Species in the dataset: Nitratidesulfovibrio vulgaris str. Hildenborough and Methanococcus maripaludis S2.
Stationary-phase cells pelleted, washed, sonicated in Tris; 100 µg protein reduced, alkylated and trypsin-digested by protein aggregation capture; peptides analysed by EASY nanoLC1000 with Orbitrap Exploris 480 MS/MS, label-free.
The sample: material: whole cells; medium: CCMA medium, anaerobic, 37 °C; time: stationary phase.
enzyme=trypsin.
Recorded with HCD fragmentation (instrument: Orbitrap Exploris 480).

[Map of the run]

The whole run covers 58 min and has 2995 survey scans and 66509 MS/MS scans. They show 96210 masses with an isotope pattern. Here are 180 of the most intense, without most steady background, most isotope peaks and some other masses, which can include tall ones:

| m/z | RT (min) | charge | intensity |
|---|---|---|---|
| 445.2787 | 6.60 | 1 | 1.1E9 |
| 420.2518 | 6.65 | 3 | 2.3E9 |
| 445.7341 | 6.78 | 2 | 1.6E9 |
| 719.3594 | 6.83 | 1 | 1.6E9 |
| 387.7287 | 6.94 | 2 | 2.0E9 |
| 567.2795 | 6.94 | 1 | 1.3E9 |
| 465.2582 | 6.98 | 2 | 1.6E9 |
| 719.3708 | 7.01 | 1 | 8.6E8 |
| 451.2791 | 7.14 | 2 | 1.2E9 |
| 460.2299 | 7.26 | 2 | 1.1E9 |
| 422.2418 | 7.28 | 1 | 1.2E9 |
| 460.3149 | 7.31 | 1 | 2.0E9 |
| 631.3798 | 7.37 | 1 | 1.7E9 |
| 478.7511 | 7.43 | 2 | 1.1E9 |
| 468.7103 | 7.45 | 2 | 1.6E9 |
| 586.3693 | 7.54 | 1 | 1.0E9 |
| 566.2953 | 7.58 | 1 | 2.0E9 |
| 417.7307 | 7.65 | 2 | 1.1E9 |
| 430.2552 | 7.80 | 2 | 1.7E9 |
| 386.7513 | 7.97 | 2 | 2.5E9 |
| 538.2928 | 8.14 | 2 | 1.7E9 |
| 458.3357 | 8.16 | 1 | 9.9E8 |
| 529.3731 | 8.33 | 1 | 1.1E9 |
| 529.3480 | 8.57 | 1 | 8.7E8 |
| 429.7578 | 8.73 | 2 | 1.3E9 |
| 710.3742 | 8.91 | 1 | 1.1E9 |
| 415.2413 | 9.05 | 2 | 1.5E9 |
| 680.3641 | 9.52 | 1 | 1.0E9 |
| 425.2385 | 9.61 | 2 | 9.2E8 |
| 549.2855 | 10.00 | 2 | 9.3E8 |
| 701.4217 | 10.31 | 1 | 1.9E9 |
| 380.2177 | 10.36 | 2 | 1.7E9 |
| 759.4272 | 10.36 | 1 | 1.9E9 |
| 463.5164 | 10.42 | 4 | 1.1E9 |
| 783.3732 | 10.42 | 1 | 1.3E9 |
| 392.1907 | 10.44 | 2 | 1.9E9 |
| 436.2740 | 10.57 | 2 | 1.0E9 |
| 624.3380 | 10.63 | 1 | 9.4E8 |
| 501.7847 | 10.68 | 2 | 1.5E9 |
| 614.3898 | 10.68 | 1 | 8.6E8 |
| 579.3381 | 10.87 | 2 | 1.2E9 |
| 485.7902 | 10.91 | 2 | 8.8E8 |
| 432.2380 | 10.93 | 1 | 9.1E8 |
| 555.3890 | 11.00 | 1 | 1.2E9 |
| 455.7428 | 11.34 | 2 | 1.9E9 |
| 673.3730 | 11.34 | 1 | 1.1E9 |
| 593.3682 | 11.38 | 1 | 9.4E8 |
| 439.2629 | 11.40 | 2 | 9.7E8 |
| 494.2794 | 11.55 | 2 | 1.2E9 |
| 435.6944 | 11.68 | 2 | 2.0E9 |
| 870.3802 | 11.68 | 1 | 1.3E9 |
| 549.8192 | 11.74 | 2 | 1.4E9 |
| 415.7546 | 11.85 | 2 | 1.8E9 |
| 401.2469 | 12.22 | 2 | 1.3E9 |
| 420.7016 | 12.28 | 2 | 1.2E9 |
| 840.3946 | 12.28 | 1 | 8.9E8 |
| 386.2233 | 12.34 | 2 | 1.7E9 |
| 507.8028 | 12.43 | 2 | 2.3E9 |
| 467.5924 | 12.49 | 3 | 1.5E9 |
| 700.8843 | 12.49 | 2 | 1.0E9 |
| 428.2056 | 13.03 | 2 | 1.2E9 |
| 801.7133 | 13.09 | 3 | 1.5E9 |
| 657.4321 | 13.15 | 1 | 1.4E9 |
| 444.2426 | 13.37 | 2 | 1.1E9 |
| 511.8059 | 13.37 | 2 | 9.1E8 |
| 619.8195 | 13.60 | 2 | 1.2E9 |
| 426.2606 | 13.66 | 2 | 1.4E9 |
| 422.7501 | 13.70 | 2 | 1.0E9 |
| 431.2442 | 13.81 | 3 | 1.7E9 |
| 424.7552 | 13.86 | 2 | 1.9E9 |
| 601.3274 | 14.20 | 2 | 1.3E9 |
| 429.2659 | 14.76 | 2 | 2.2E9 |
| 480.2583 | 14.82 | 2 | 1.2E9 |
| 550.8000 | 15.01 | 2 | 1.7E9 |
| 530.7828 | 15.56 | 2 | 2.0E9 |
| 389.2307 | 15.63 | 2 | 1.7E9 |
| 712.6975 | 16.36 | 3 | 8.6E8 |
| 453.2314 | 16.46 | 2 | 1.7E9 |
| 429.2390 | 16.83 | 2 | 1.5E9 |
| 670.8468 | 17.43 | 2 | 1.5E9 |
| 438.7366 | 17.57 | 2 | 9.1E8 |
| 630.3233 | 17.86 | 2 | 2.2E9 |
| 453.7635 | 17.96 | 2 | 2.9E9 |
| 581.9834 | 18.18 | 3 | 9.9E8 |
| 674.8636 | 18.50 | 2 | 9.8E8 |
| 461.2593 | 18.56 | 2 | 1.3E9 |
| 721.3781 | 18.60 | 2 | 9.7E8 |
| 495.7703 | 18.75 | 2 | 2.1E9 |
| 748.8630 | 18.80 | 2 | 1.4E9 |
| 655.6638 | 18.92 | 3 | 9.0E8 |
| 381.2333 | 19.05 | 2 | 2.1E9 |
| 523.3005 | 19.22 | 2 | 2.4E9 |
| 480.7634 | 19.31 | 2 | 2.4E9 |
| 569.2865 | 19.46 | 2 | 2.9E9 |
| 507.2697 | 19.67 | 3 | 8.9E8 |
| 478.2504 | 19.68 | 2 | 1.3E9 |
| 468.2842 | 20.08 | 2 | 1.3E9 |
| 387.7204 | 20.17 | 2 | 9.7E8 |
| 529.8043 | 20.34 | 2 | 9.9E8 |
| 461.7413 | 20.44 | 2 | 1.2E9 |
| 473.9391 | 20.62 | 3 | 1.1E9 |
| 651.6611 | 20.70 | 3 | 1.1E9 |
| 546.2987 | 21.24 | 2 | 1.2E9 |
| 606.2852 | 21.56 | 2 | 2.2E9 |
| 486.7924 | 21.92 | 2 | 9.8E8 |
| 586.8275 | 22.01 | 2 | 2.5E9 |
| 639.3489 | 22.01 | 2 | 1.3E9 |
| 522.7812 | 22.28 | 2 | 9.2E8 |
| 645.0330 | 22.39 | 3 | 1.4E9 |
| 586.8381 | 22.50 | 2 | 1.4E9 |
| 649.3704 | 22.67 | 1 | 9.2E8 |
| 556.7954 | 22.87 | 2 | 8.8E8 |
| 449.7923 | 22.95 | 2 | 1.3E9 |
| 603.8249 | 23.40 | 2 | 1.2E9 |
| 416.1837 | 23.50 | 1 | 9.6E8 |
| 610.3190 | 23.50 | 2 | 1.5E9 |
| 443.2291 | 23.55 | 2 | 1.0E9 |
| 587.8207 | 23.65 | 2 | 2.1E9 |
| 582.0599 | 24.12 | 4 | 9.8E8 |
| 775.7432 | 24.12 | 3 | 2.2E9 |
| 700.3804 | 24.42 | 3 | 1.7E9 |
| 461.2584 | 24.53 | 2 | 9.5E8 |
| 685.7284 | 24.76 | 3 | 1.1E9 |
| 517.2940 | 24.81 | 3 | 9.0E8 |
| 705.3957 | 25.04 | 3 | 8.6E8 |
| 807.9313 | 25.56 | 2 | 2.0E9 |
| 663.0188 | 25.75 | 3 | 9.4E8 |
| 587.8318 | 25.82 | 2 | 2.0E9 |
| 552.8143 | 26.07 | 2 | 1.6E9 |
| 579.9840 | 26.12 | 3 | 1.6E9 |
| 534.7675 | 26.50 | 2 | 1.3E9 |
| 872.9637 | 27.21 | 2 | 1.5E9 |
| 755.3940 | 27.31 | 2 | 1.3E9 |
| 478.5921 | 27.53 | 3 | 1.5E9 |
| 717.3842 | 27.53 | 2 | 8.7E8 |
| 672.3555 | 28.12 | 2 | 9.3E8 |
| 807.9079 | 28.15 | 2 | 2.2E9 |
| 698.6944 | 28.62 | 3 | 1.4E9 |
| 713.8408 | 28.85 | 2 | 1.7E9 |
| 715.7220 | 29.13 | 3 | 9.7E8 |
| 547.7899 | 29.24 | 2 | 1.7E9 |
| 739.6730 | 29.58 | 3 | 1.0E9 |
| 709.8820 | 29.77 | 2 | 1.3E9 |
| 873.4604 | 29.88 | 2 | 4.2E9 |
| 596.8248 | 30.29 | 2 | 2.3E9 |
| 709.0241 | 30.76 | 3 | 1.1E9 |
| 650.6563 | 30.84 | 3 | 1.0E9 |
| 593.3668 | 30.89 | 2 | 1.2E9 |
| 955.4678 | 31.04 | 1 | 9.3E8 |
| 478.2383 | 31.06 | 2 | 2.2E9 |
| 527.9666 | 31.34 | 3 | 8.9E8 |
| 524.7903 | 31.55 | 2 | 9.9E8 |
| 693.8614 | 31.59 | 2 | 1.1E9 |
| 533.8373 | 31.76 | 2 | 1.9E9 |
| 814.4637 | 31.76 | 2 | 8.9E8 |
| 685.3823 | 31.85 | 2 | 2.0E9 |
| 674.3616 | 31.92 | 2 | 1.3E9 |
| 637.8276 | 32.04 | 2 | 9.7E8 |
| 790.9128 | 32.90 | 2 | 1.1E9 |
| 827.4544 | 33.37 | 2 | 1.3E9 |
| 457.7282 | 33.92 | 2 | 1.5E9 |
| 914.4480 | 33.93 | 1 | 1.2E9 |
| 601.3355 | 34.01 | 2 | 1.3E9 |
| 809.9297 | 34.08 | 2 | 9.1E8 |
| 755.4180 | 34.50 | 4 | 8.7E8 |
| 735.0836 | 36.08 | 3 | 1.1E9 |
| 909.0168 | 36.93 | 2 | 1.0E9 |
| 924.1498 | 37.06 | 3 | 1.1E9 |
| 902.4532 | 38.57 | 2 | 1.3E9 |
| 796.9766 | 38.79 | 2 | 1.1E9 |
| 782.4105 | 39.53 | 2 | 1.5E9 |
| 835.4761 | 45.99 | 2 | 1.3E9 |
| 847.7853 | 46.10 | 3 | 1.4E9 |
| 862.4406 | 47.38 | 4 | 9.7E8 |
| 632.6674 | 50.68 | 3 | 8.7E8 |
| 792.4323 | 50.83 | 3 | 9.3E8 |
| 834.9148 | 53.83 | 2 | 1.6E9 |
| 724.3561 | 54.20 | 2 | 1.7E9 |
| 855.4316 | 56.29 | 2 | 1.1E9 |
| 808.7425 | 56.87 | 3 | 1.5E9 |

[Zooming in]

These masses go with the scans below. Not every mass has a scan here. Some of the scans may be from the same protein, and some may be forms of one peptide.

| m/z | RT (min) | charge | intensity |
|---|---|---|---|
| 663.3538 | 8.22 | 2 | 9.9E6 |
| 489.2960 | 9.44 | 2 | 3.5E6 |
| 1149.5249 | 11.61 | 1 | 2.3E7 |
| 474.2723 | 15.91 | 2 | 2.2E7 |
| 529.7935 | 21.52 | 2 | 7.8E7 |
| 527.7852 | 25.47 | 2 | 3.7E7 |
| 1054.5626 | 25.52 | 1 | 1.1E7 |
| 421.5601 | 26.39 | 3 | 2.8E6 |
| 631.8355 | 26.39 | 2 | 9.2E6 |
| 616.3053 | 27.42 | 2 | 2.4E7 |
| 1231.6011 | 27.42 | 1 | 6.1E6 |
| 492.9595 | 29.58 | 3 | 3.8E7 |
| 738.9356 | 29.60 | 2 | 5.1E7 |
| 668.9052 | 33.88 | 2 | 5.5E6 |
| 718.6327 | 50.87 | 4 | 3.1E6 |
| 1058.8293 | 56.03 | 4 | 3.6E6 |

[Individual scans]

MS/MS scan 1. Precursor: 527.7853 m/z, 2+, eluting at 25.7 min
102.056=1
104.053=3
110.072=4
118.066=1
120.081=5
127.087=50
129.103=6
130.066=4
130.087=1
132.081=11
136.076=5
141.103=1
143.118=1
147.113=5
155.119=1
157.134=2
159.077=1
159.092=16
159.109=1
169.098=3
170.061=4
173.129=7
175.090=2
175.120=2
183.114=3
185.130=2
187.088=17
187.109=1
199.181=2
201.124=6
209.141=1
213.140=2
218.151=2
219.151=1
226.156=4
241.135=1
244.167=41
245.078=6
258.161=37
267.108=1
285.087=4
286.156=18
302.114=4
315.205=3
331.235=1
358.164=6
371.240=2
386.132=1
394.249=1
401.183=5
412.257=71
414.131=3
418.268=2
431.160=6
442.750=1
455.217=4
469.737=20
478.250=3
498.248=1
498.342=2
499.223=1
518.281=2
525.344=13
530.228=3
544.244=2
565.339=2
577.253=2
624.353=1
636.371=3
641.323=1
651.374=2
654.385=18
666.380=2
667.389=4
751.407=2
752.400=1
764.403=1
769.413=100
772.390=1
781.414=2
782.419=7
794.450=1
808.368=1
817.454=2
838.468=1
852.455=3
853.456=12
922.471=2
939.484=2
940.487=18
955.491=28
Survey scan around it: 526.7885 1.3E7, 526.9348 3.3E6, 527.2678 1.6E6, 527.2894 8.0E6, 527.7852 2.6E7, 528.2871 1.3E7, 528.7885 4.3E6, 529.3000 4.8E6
Peak annotations:
- 147.113: y1 +K
- 244.167: y2 +P
- 315.205: y3 +A
- 412.257: y4 +P
- 525.344: y5 +I
- 654.385: y6 +E
- 769.413: y7 +D
- 955.491: y8 +W
- 478.250: y8 2+
- 286.156: b2 +VW
- 401.183: b3 +D
- 530.228: b4 +E
- 129.103: y1-H2O
- 130.087: y1-NH3
- 226.156: y2-H2O
- 394.249: y4-H2O
- 636.371: y6-H2O
- 751.407: y7-H2O
- 469.737: y8-NH3 2+
- 258.161: a2
- 141.103: int PA-CO
- 169.098: int PA
- 245.078: int DE
- 302.114: int WD
- 358.164: int DEI
- 431.160: int WDE
- 455.217: int DEIP
- 544.244: int WDEI
- 102.056: imm(E)
- 159.092: imm(W)
Interpretation: VWDEIPAPK
Estimated probability: 99%
Other possibilities: n/a

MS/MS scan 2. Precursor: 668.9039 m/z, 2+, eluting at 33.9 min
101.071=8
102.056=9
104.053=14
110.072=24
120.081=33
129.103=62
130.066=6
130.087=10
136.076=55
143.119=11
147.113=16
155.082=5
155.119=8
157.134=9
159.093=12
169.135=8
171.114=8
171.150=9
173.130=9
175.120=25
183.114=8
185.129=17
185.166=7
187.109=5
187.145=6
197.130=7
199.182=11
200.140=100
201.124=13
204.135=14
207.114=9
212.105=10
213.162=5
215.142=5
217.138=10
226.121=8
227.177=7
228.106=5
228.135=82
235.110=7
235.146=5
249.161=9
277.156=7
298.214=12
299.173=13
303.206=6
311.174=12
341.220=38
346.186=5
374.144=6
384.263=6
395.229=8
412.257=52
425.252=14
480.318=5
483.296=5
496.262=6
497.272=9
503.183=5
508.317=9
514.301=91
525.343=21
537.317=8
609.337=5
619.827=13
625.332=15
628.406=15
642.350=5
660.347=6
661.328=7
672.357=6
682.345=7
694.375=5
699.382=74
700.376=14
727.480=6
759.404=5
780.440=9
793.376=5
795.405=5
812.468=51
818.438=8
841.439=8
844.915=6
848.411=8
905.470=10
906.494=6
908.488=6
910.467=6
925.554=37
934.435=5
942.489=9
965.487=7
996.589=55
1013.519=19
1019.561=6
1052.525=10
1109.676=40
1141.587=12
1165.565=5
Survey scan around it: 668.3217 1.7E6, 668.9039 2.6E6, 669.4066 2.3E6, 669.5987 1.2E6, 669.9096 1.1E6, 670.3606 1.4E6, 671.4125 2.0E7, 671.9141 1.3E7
Peak annotations:
- 147.113: y1 +K
- 204.135: y2 +G
- 303.206: y3 +V
- 514.301: y5 +PN
- 699.382: y7 +GQ
- 812.468: y8 +L
- 925.554: y9 +L
- 996.589: y10 +A
- 1109.676: y11 +I
- 228.135: b2 +NI
- 341.220: b3 +I
- 412.257: b4 +A
- 525.343: b5 +L
- 129.103: y1-H2O
- 130.087: y1-NH3
- 187.109: y2-NH3
- 497.272: y5-NH3
- 625.332: y6-NH3
- 395.229: b4-NH3
- 508.317: b5-NH3
- 200.140: a2
- 384.263: a4
- 143.119: int LG-CO
- 157.134: int IA-CO
- 171.114: int LG
- 185.129: int IA
- 199.182: int II-CO
- 212.105: int PN
- 226.121: int QP
- 227.177: int II
- 298.214: int IIA
- 299.173: int LGQ
- 311.174: int PNV
- 101.071: imm(Q)
Interpretation: NIIALLGQPNVGK
Estimated probability: 99%
Other possibilities: n/a
Another precursor seems to contribute: VPQATFYVWAR (2+, m/z 669.36): y1 175.120, b2 197.130, y5 694.375, y6 841.439, y7 942.489, y8 1013.519, y9 1141.587

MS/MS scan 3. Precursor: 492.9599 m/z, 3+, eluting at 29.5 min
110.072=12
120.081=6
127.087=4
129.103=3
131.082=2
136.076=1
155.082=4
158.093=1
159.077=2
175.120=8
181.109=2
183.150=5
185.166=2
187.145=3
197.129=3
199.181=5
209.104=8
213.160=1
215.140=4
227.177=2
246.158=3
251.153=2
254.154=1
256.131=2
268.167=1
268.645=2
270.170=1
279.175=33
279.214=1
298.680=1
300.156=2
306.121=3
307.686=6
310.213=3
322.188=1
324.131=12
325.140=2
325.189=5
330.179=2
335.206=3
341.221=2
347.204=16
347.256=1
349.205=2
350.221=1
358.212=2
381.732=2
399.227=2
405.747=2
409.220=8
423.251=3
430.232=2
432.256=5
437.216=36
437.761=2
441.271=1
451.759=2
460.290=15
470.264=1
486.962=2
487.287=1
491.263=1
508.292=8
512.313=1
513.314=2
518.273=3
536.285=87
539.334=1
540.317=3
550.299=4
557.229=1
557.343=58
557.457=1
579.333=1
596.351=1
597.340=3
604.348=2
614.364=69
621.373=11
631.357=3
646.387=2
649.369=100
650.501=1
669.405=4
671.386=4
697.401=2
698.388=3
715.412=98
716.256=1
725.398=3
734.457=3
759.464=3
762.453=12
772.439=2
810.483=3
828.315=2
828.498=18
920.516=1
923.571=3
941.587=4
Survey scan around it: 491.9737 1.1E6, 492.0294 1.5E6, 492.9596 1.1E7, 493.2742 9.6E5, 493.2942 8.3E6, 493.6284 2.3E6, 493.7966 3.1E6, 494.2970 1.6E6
Peak annotations:
- 175.120: y1 +R
- 246.158: y2 +A
- 347.204: y3 +T
- 460.290: y4 +L
- 557.343: y5 +P
- 279.175: y5 2+
- 614.364: y6 +G
- 307.686: y6 2+
- 715.412: y7 +T
- 358.212: y7 2+
- 828.498: y8 +I
- 941.587: y9 +L
- 209.104: b2 +HA
- 324.131: b3 +D
- 437.216: b4 +I
- 536.285: b5 +V
- 268.645: b5 2+
- 649.369: b6 +L
- 325.189: b6 2+
- 762.453: b7 +I
- 381.732: b7 2+
- 432.256: b8 2+ +T
- 920.516: b9 +G
- 158.093: y1-NH3
- 330.179: y3-NH3
- 539.334: y5-H2O
- 540.317: y5-NH3
- 270.170: y5-H2O 2+
- 596.351: y6-H2O
- 597.340: y6-NH3
- 298.680: y6-H2O 2+
- 697.401: y7-H2O
- 698.388: y7-NH3
- 349.205: y7-H2O 2+
- 810.483: y8-H2O
- 405.747: y8-H2O 2+
- 923.571: y9-H2O
- 512.313: y10-NH3 2+
- 306.121: b3-H2O
- 518.273: b5-H2O
- 631.357: b6-H2O
- 423.251: b8-H2O 2+
- 451.759: b9-H2O 2+
- 181.109: a2
- 409.220: a4
- 508.292: a5
- 621.373: a6
- 734.457: a7
- 487.287: precursor-NH3 3+
- 127.087: int GP-CO
- 131.082: int TG-CO
- 155.082: int GP
- 159.077: int TG
- 185.166: int IV-CO
- 187.145: int IT-CO
- 197.129: int IT-H2O
- 199.181: int LI-CO
- 213.160: int IV
- 215.140: int IT
- 227.177: int LI
- 256.131: int TGP
- 268.167: int GPL
- 300.156: int ADI
- 399.227: int ADIV
- 441.271: int DIVL
- 110.072: imm(H)
Interpretation: HADIVLITGPLTAR
Estimated probability: 99%
Other possibilities: n/a

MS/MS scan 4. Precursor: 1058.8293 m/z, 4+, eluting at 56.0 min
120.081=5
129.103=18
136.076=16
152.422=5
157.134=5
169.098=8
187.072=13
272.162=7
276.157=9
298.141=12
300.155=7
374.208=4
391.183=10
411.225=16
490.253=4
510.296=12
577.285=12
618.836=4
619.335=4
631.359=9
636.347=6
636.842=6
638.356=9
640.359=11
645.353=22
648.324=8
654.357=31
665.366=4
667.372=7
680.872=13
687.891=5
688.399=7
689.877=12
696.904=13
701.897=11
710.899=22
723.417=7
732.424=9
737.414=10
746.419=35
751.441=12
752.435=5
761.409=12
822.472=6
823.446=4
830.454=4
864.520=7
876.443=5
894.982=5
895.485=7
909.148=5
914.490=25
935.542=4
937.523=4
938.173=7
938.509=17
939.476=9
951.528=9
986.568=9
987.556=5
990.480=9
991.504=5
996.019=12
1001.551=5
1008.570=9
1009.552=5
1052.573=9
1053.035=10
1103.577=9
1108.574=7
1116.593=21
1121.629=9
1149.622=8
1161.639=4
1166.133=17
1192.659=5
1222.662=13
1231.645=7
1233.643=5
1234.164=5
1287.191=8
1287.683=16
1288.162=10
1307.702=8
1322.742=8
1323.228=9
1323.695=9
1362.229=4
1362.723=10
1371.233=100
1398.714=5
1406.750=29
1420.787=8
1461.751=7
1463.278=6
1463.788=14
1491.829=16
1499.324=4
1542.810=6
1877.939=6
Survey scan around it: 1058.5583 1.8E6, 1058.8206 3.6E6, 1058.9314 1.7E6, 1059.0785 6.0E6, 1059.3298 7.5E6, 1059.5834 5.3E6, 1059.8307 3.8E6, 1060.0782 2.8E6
Peak annotations: no ion series assigned
Interpretation: not identified

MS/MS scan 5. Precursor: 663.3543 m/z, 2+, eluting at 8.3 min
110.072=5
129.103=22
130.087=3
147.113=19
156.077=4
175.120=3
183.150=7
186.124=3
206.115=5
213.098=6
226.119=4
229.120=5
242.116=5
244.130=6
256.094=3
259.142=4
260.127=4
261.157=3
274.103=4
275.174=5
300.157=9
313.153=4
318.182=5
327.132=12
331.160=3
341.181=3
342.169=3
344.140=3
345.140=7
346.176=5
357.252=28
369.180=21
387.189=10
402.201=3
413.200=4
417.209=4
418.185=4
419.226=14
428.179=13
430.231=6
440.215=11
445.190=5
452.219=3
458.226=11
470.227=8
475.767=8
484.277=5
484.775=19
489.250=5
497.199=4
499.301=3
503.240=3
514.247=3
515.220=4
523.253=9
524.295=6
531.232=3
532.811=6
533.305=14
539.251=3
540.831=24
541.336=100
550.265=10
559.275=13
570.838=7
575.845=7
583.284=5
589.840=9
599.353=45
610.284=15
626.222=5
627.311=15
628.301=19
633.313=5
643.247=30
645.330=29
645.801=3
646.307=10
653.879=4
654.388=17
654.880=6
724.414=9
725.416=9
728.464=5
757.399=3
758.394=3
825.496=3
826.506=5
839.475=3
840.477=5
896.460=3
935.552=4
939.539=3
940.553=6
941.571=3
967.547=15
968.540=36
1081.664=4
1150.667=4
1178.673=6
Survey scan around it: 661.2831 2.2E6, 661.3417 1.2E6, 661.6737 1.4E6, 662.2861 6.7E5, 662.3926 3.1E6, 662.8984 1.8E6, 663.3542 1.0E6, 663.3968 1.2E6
Peak annotations: no ion series assigned
Interpretation: unidentified

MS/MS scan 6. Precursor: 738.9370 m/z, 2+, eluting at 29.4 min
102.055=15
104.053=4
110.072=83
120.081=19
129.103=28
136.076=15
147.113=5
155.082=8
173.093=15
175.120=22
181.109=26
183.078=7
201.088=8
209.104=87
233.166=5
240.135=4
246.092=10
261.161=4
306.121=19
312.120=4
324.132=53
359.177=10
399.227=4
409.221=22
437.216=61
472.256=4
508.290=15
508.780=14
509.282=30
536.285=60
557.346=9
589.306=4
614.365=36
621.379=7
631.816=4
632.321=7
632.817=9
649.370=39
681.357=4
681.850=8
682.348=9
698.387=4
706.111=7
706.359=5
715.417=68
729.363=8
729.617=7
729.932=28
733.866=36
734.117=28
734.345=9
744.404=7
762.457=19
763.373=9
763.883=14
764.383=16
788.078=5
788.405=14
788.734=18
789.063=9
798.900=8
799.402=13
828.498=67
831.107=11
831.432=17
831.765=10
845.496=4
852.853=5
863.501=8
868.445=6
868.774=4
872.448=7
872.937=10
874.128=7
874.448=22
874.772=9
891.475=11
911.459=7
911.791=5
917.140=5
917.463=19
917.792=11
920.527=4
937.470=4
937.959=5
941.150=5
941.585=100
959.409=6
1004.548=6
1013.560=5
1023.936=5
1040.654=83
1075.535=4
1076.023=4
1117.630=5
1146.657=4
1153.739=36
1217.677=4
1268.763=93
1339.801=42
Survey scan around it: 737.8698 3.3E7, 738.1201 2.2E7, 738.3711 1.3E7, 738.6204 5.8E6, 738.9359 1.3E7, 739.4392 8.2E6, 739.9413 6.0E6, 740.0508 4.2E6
Same neutral mass as scan 3, at another charge and at about the same time. Shared peaks include scan 3's b7, b9, y1, y5, y6, y7, y8 and y9.
Peak annotations:
- 175.120: y1 +R
- 557.346: y5
- 614.365: y6 +G
- 715.417: y7 +T
- 828.498: y8 +I
- 941.585: y9 +L
- 1040.654: y10 +V
- 1153.739: y11 +I
- 1268.763: y12 +D
- 1339.801: y13 +A
- 209.104: b2 +HA
- 324.132: b3 +D
- 437.216: b4 +I
- 536.285: b5 +V
- 649.370: b6 +L
- 762.457: b7 +I
- 863.501: b8 +T
- 920.527: b9 +G
- 698.387: y7-NH3
- 306.121: b3-H2O
- 845.496: b8-H2O
- 181.109: a2
- 409.221: a4
- 508.290: a5
- 621.379: a6
- 729.932: precursor-H2O 2+
- 155.082: int GP
- 173.093: int TA
- 399.227: int ADIV
- 110.072: imm(H)
Interpretation: HADIVLITGPLTAR
Estimated probability: 99%
Other possibilities: n/a

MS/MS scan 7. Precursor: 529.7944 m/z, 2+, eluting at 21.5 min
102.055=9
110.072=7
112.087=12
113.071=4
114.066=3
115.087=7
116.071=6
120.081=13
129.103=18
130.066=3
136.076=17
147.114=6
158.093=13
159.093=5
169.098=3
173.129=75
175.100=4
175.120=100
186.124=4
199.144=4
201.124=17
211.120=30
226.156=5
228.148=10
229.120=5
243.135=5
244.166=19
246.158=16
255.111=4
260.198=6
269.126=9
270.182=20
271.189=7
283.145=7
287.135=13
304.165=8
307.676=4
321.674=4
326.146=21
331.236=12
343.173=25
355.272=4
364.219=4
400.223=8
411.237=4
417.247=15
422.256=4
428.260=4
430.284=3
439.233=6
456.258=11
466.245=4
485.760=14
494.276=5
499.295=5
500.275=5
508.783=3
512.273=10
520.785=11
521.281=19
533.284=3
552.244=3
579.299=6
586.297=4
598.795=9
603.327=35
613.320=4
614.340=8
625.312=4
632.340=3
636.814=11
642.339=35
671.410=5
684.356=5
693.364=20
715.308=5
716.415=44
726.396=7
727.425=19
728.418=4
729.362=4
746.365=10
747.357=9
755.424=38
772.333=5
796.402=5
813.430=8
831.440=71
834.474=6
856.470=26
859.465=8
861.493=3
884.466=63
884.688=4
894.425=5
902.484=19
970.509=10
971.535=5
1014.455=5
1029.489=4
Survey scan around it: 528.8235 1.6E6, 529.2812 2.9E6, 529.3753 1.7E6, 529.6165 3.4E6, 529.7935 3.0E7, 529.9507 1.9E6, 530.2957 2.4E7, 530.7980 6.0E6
Peak annotations:
- 175.120: y1 +R
- 304.165: y2 +E
- 417.247: y3 +L
- 603.327: y4 +W
- 716.415: y5 +L
- 831.440: y6 +D
- 494.276: y7 2+ +R
- 228.148: b2 +AR
- 343.173: b3 +D
- 456.258: b4 +L
- 642.339: b5 +W
- 321.674: b5 2+
- 755.424: b6 +L
- 884.466: b7 +E
- 158.093: y1-NH3
- 287.135: y2-NH3
- 400.223: y3-NH3
- 586.297: y4-NH3
- 813.430: y6-H2O
- 970.509: y7-NH3
- 485.760: y7-NH3 2+
- 211.120: b2-NH3
- 326.146: b3-NH3
- 439.233: b4-NH3
- 625.312: b5-NH3
- 428.260: a4
- 614.340: a5
- 727.425: a6
- 856.470: a7
- 520.785: precursor-H2O 2+
- 521.281: precursor-NH3 2+
- 229.120: int DL
- 243.135: int LE
- 102.055: imm(E)
- 112.087: imm(R-NH3)
- 159.093: imm(W)
Interpretation: ARDLWLER
Estimated probability: 99%
Other possibilities: n/a
Another precursor seems to contribute: SILDADHYGLEKPK (3+, m/z 529.28): y1 147.114, b2 201.124, y2 244.166, b5 500.275, y6 671.410, y7 834.474, y8 971.535

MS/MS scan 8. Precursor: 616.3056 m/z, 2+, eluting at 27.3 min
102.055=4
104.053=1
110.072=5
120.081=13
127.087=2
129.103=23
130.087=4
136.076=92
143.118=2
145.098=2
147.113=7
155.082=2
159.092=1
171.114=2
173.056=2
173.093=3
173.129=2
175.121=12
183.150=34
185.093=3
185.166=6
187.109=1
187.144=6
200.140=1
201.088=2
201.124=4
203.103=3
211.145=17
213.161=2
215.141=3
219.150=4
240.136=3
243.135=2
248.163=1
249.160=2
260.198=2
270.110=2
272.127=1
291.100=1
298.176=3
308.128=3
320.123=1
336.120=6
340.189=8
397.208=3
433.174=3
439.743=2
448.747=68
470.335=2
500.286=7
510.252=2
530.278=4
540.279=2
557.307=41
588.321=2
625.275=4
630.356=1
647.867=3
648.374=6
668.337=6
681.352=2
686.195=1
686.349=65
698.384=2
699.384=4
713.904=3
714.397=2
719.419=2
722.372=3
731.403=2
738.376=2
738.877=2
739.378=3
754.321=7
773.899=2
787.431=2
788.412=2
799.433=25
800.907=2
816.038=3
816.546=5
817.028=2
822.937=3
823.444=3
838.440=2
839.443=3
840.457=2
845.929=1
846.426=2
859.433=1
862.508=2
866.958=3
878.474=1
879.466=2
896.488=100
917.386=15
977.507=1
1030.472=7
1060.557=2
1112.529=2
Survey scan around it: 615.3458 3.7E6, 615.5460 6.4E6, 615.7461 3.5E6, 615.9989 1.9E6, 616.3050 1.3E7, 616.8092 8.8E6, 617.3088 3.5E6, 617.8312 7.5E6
Peak annotations:
- 175.121: y1 +R
- 500.286: y4 +PLD
- 557.307: y5 +G
- 686.349: y6 +E
- 799.433: y7 +I
- 896.488: y8 +P
- 448.747: y8 2+
- 530.278: y9 2+ +Y
- 173.056: b2 +DG
- 336.120: b3 +Y
- 433.174: b4 +P
- 540.279: y5-NH3
- 668.337: y6-H2O
- 878.474: y8-H2O
- 879.466: y8-NH3
- 439.743: y8-H2O 2+
- 308.128: a3
- 127.087: int GP-CO
- 155.082: int GP
- 183.150: int PI-CO
- 211.145: int PI
- 215.141: int IE-CO
- 243.135: int IE
- 340.189: int PIE
- 397.208: int PIEG
- 102.055: imm(E)
- 136.076: imm(Y)
Interpretation: DGYPIEGPLDR
Estimated probability: 99%
Other possibilities: n/a

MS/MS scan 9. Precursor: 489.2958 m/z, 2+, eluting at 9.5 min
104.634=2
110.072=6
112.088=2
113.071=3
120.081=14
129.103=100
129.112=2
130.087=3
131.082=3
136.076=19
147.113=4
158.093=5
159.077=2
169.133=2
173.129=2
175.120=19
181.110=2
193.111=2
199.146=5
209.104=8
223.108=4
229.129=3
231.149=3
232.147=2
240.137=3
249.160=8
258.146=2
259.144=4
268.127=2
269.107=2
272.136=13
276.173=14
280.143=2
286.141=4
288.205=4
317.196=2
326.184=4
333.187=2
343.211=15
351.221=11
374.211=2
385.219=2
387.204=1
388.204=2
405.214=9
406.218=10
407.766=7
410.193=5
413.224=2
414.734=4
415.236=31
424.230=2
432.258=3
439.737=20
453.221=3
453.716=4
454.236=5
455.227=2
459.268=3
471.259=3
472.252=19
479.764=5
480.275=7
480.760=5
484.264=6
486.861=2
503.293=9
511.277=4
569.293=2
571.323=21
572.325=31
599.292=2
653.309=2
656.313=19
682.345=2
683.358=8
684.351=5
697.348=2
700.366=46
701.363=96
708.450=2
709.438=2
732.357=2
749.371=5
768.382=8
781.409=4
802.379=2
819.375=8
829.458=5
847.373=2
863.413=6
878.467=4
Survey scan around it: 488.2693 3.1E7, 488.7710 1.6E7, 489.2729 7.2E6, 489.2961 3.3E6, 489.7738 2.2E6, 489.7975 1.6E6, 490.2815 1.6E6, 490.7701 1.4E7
Peak annotations: no ion series assigned
Interpretation: no peptide assigned
Part of the spectrum fits: FKEVEPAR (2+, m/z 488.27): y1 175.120, b2 276.173, y3 343.211, b3 405.214, y4 472.252, y5 571.323, y6 700.366

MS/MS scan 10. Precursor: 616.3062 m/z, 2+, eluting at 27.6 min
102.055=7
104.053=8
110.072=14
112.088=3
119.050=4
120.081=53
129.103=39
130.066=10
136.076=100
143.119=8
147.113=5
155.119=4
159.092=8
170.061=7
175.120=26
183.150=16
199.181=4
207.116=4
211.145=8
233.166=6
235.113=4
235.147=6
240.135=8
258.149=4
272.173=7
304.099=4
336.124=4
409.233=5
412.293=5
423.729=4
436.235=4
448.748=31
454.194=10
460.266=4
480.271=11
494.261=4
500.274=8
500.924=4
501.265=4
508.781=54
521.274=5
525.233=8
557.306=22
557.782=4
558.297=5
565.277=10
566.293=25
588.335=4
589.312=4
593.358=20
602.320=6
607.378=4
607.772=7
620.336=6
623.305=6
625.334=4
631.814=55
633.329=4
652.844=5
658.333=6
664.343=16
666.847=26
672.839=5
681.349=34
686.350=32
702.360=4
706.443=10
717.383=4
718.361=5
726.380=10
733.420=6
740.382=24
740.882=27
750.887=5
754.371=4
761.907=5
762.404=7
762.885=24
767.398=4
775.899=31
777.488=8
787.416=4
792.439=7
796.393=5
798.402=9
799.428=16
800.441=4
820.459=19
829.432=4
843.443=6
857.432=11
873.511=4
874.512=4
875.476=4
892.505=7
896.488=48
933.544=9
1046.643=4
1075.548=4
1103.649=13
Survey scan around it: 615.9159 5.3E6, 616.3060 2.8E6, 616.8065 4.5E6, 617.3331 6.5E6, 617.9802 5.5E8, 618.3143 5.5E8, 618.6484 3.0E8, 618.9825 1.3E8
Same precursor as scan 8 and at about the same time. Shared peaks include scan 8's b3, y1, y5, y6, y7, y8 and y8 2+.
Peak annotations:
- 175.120: y1 +R
- 557.306: y5
- 686.350: y6 +E
- 799.428: y7 +I
- 896.488: y8 +P
- 448.748: y8 2+
- 336.124: b3 +DGY
- 521.274: y9-H2O 2+
- 494.261: int PIEGP
- 102.055: imm(E)
- 112.088: imm(R-NH3)
- 136.076: imm(Y)
Interpretation: DGYPIEGPLDR
Estimated probability: 99%
Other possibilities: n/a

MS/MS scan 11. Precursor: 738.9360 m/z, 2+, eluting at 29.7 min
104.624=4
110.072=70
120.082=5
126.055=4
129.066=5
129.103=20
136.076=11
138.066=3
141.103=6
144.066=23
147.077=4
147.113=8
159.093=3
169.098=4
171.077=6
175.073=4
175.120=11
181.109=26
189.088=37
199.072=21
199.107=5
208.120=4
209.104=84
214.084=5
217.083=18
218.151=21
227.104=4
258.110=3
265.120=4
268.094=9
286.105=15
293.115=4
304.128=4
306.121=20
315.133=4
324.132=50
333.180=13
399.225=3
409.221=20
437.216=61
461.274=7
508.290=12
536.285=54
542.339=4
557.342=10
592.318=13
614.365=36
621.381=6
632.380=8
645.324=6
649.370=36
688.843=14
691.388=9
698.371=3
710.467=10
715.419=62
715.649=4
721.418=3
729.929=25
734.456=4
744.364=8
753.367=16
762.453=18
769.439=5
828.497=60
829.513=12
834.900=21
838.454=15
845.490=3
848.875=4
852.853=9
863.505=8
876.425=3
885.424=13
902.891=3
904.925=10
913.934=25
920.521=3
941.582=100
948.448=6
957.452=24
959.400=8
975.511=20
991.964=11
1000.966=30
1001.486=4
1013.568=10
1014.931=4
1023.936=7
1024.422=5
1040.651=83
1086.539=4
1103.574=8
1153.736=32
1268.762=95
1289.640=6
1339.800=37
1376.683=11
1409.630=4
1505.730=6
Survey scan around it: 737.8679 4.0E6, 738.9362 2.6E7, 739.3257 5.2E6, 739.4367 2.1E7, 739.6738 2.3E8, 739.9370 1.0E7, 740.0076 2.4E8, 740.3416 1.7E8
The same neutral mass as scan 3, at another charge and at about the same time. Shared peaks include that scan's b7, b9, y1, y5, y6, y7, y8 and y9.
Peak annotations:
- 175.120: y1 +R
- 557.342: y5
- 614.365: y6 +G
- 715.419: y7 +T
- 828.497: y8 +I
- 941.582: y9 +L
- 1040.651: y10 +V
- 1153.736: y11 +I
- 1268.762: y12 +D
- 1339.800: y13 +A
- 209.104: b2 +HA
- 324.132: b3 +D
- 437.216: b4 +I
- 536.285: b5 +V
- 649.370: b6 +L
- 762.453: b7 +I
- 863.505: b8 +T
- 920.521: b9 +G
- 306.121: b3-H2O
- 845.490: b8-H2O
- 181.109: a2
- 409.221: a4
- 508.290: a5
- 734.456: a7
- 729.929: precursor-H2O 2+
- 399.225: int ADIV
- 110.072: imm(H)
Interpretation: HADIVLITGPLTAR
Estimated probability: 99%
Other possibilities: n/a
Another precursor seems to contribute: DTSSGTYESWQHFVMKDAK (3+, m/z 739.67): y1 147.113, b2 217.083, y2 218.151, y3 333.180, y4 461.274, y5 592.318, y6 691.388, y7 838.454, y8 975.511, y9 1103.574, y11 1376.683, y12 1505.730

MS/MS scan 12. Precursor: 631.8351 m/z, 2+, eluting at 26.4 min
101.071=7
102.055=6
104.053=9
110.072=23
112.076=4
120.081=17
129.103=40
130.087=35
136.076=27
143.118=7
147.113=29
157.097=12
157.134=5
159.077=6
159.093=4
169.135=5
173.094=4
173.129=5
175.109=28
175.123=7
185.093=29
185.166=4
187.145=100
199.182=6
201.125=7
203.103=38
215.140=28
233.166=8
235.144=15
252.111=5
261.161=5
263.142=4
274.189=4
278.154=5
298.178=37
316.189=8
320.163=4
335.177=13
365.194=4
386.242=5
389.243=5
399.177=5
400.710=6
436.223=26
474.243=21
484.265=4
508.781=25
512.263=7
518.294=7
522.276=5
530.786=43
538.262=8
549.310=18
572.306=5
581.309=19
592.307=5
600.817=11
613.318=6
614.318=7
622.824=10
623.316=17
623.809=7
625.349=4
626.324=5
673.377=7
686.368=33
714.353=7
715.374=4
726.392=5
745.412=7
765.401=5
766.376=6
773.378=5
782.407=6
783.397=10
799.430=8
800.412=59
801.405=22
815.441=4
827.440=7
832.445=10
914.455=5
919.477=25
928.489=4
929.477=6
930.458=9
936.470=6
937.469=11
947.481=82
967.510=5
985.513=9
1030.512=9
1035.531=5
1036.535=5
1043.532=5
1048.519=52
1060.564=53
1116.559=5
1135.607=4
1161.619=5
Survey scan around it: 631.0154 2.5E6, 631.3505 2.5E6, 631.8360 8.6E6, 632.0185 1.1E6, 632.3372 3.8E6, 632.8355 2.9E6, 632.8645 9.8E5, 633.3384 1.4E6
Peak annotations:
- 147.113: y1 +K
- 278.154: y2 +M
- 335.177: y3 +G
- 436.223: y4 +T
- 549.310: y5 +L
- 686.368: y6 +H
- 800.412: y7 +N
- 400.710: y7 2+
- 947.481: y8 +F
- 474.243: y8 2+
- 1060.564: y9 +L
- 530.786: y9 2+
- 1161.619: y10 +T
- 581.309: y10 2+
- 203.103: b2 +TT
- 316.189: b3 +L
- 714.353: b6 +FNH
- 827.440: b7 +L
- 928.489: b8 +T
- 985.513: b9 +G
- 1116.559: b10 +M
- 129.103: y1-H2O
- 130.087: y1-NH3
- 782.407: y7-H2O
- 929.477: y8-H2O
- 930.458: y8-NH3
- 1043.532: y9-NH3
- 522.276: y9-NH3 2+
- 572.306: y10-H2O 2+
- 185.093: b2-H2O
- 298.178: b3-H2O
- 967.510: b9-H2O
- 175.109: a2
- 622.824: precursor-H2O 2+
- 623.316: precursor-NH3 2+
- 159.077: int TG
- 187.145: int TL-CO
- 215.140: int TL
- 233.166: int LF-CO
- 252.111: int NH
- 261.161: int LF
- 365.194: int NHL
- 399.177: int FNH
- 512.263: int LFNH
- 104.053: imm(M)
- 110.072: imm(H)
- 120.081: imm(F)
Interpretation: TTLFNHLTGMK
Estimated probability: 99%
Other possibilities: n/a

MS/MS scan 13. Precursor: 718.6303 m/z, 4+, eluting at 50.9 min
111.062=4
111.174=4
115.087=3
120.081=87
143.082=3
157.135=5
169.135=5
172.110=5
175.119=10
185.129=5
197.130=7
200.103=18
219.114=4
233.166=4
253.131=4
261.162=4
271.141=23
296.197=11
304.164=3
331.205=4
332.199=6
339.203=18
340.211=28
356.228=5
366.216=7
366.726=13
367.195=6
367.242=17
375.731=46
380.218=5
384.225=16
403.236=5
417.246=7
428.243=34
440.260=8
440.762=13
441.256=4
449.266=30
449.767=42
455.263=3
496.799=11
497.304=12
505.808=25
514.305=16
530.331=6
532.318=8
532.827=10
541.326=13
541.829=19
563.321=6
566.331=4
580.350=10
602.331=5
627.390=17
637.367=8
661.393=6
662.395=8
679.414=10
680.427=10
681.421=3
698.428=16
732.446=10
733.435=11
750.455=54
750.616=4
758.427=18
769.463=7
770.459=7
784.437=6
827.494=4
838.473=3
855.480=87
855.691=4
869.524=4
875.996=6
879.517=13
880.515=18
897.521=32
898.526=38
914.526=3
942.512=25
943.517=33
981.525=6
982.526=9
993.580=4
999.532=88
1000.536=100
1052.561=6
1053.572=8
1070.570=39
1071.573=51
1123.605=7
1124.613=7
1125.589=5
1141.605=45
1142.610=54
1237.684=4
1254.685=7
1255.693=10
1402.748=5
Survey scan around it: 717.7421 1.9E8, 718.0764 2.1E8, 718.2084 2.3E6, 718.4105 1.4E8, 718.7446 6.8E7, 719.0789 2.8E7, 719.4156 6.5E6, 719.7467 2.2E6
Peak annotations: no ion series assigned
Interpretation: unidentified
Part of the spectrum fits: QAAIPVVAFIAAGSPPMILER (3+, m/z 717.74): y1 175.119, b2 200.103, b3 271.141, y2 304.164, b4 384.225, y3 417.246, y4 530.331, b7 679.414, b8 750.455, y6 758.427, y7 855.480, b9 897.521, y8 942.512, y9 999.532, y10 1070.570, y11 1141.605, y12 1254.685

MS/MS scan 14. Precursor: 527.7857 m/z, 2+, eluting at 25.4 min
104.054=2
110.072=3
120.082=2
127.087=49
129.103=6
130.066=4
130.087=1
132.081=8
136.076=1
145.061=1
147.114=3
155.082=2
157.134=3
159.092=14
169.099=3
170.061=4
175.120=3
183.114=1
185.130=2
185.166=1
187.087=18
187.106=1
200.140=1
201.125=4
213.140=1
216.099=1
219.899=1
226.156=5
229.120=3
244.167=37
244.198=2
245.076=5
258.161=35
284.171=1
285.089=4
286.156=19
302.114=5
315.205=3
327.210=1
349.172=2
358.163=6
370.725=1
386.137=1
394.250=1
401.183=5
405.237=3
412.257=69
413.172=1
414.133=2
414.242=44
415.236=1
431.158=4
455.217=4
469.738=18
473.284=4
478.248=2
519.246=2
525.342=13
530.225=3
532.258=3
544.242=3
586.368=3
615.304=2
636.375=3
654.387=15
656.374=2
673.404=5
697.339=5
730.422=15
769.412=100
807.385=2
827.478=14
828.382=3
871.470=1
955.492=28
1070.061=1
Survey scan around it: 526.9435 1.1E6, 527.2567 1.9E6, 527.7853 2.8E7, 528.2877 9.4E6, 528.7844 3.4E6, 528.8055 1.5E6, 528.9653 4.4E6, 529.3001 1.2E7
Same precursor as scan 1 and at about the same time. The peaks in common include that scan's y2, y3, y4, y5, y6, y7, y8 and y8 2+.
Peak annotations:
- 147.114: y1 +K
- 244.167: y2 +P
- 315.205: y3 +A
- 412.257: y4 +P
- 525.342: y5 +I
- 654.387: y6 +E
- 769.412: y7 +D
- 955.492: y8 +W
- 478.248: y8 2+
- 286.156: b2 +VW
- 401.183: b3 +D
- 530.225: b4 +E
- 129.103: y1-H2O
- 130.087: y1-NH3
- 226.156: y2-H2O
- 636.375: y6-H2O
- 469.738: y8-NH3 2+
- 258.161: a2
- 169.099: int PA
- 245.076: int DE
- 302.114: int WD
- 358.163: int DEI
- 431.158: int WDE
- 455.217: int DEIP
- 544.242: int WDEI
- 159.092: imm(W)
Interpretation: VWDEIPAPK
Estimated probability: 99%
Other possibilities: n/a

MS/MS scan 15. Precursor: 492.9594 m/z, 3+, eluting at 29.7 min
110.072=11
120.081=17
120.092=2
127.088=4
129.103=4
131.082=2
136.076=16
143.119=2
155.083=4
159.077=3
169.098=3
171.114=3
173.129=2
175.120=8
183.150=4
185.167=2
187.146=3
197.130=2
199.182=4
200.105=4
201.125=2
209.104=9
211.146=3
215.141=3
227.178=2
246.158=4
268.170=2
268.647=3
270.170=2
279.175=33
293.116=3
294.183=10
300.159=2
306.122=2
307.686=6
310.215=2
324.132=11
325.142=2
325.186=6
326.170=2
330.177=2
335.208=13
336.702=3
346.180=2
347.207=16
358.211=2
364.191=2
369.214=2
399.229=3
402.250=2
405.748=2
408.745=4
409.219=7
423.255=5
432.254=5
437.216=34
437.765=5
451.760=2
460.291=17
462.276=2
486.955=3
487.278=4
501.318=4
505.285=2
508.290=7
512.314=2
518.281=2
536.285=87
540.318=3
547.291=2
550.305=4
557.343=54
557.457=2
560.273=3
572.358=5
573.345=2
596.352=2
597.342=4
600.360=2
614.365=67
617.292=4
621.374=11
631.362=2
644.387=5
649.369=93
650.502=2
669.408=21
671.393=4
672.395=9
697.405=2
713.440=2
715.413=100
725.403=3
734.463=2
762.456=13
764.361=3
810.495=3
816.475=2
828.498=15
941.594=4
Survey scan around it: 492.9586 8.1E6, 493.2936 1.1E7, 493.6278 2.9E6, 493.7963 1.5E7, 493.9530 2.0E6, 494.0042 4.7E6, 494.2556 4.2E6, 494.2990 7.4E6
The same neutral mass as scan 11, at another charge and at about the same time. Shared peaks include that scan's b5, b6, b7, y1, y5, y6, y7 and y8.
Peak annotations:
- 175.120: y1 +R
- 246.158: y2 +A
- 347.207: y3 +T
- 460.291: y4 +L
- 557.343: y5 +P
- 279.175: y5 2+
- 614.365: y6 +G
- 307.686: y6 2+
- 715.413: y7 +T
- 358.211: y7 2+
- 828.498: y8 +I
- 209.104: b2 +HA
- 324.132: b3 +D
- 437.216: b4 +I
- 536.285: b5 +V
- 268.647: b5 2+
- 649.369: b6 +L
- 325.186: b6 2+
- 762.456: b7 +I
- 432.254: b8 2+ +T
- 330.177: y3-NH3
- 540.318: y5-NH3
- 270.170: y5-H2O 2+
- 596.352: y6-H2O
- 597.342: y6-NH3
- 697.405: y7-H2O
- 405.748: y8-H2O 2+
- 512.314: y10-NH3 2+
- 306.122: b3-H2O
- 631.362: b6-H2O
- 451.760: b9-H2O 2+
- 409.219: a4
- 508.290: a5
- 621.374: a6
- 734.463: a7
- 486.955: precursor-H2O 3+
- 487.278: precursor-NH3 3+
- 127.088: int GP-CO
- 131.082: int TG-CO
- 155.083: int GP
- 159.077: int TG
- 183.150: int PL-CO
- 187.146: int IT-CO
- 197.130: int IT-H2O
- 199.182: int LI-CO
- 211.146: int PL
- 215.141: int IT
- 227.178: int LI
- 300.159: int ADI
- 369.214: int ITGP
- 399.229: int ADIV
- 110.072: imm(H)
Interpretation: HADIVLITGPLTAR
Estimated probability: 99%
Other possibilities: n/a
Another precursor seems to contribute: GLFPAVGAVR (2+, m/z 493.80): b2 171.114, y4 402.250, y5 501.318, y6 572.358, y7 669.408, y8 816.475

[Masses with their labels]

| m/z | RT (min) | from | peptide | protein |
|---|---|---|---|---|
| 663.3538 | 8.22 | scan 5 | unknown | - |
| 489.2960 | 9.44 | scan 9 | unknown | - |
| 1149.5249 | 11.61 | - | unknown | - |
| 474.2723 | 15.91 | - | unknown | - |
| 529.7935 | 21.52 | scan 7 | ARDLWLER | Hydrogenase, CooL subunit, putative (Q729R1) |
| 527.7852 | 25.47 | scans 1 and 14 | VWDEIPAPK | Hydrogenase, CooL subunit, putative (Q729R1) |
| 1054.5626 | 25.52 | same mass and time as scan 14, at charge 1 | VWDEIPAPK | Hydrogenase, CooL subunit, putative (Q729R1) |
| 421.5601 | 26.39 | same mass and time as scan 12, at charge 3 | TTLFNHLTGMK | feoB |
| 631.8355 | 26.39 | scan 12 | TTLFNHLTGMK | feoB |
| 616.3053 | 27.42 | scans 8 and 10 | DGYPIEGPLDR | Hydrogenase, CooL subunit, putative (Q729R1) |
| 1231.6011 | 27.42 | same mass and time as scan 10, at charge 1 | DGYPIEGPLDR | Hydrogenase, CooL subunit, putative (Q729R1) |
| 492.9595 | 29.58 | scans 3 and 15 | HADIVLITGPLTAR | Hydrogenase, CooL subunit, putative (Q729R1) |
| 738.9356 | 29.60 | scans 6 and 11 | HADIVLITGPLTAR | Hydrogenase, CooL subunit, putative (Q729R1) |
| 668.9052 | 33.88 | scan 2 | NIIALLGQPNVGK | feoB |
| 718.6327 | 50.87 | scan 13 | unknown | - |
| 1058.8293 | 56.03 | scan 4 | unknown | - |

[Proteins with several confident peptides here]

- Scans 1, 3, 6, 7, 8, 10, 11, 14 and 15: 4 peptides of Hydrogenase, CooL subunit, putative (DVU_2288, Q729R1, Nitratidesulfovibrio vulgaris). These scans cover residues 53-66, 74-82, 99-109 and 134-141 of its 144 residues.
- Scans 2 and 12: 2 peptides of Ferrous iron transport protein B (feoB, Q6LZJ7, Methanococcus maripaludis). These scans cover residues 5-28 of its 647 residues.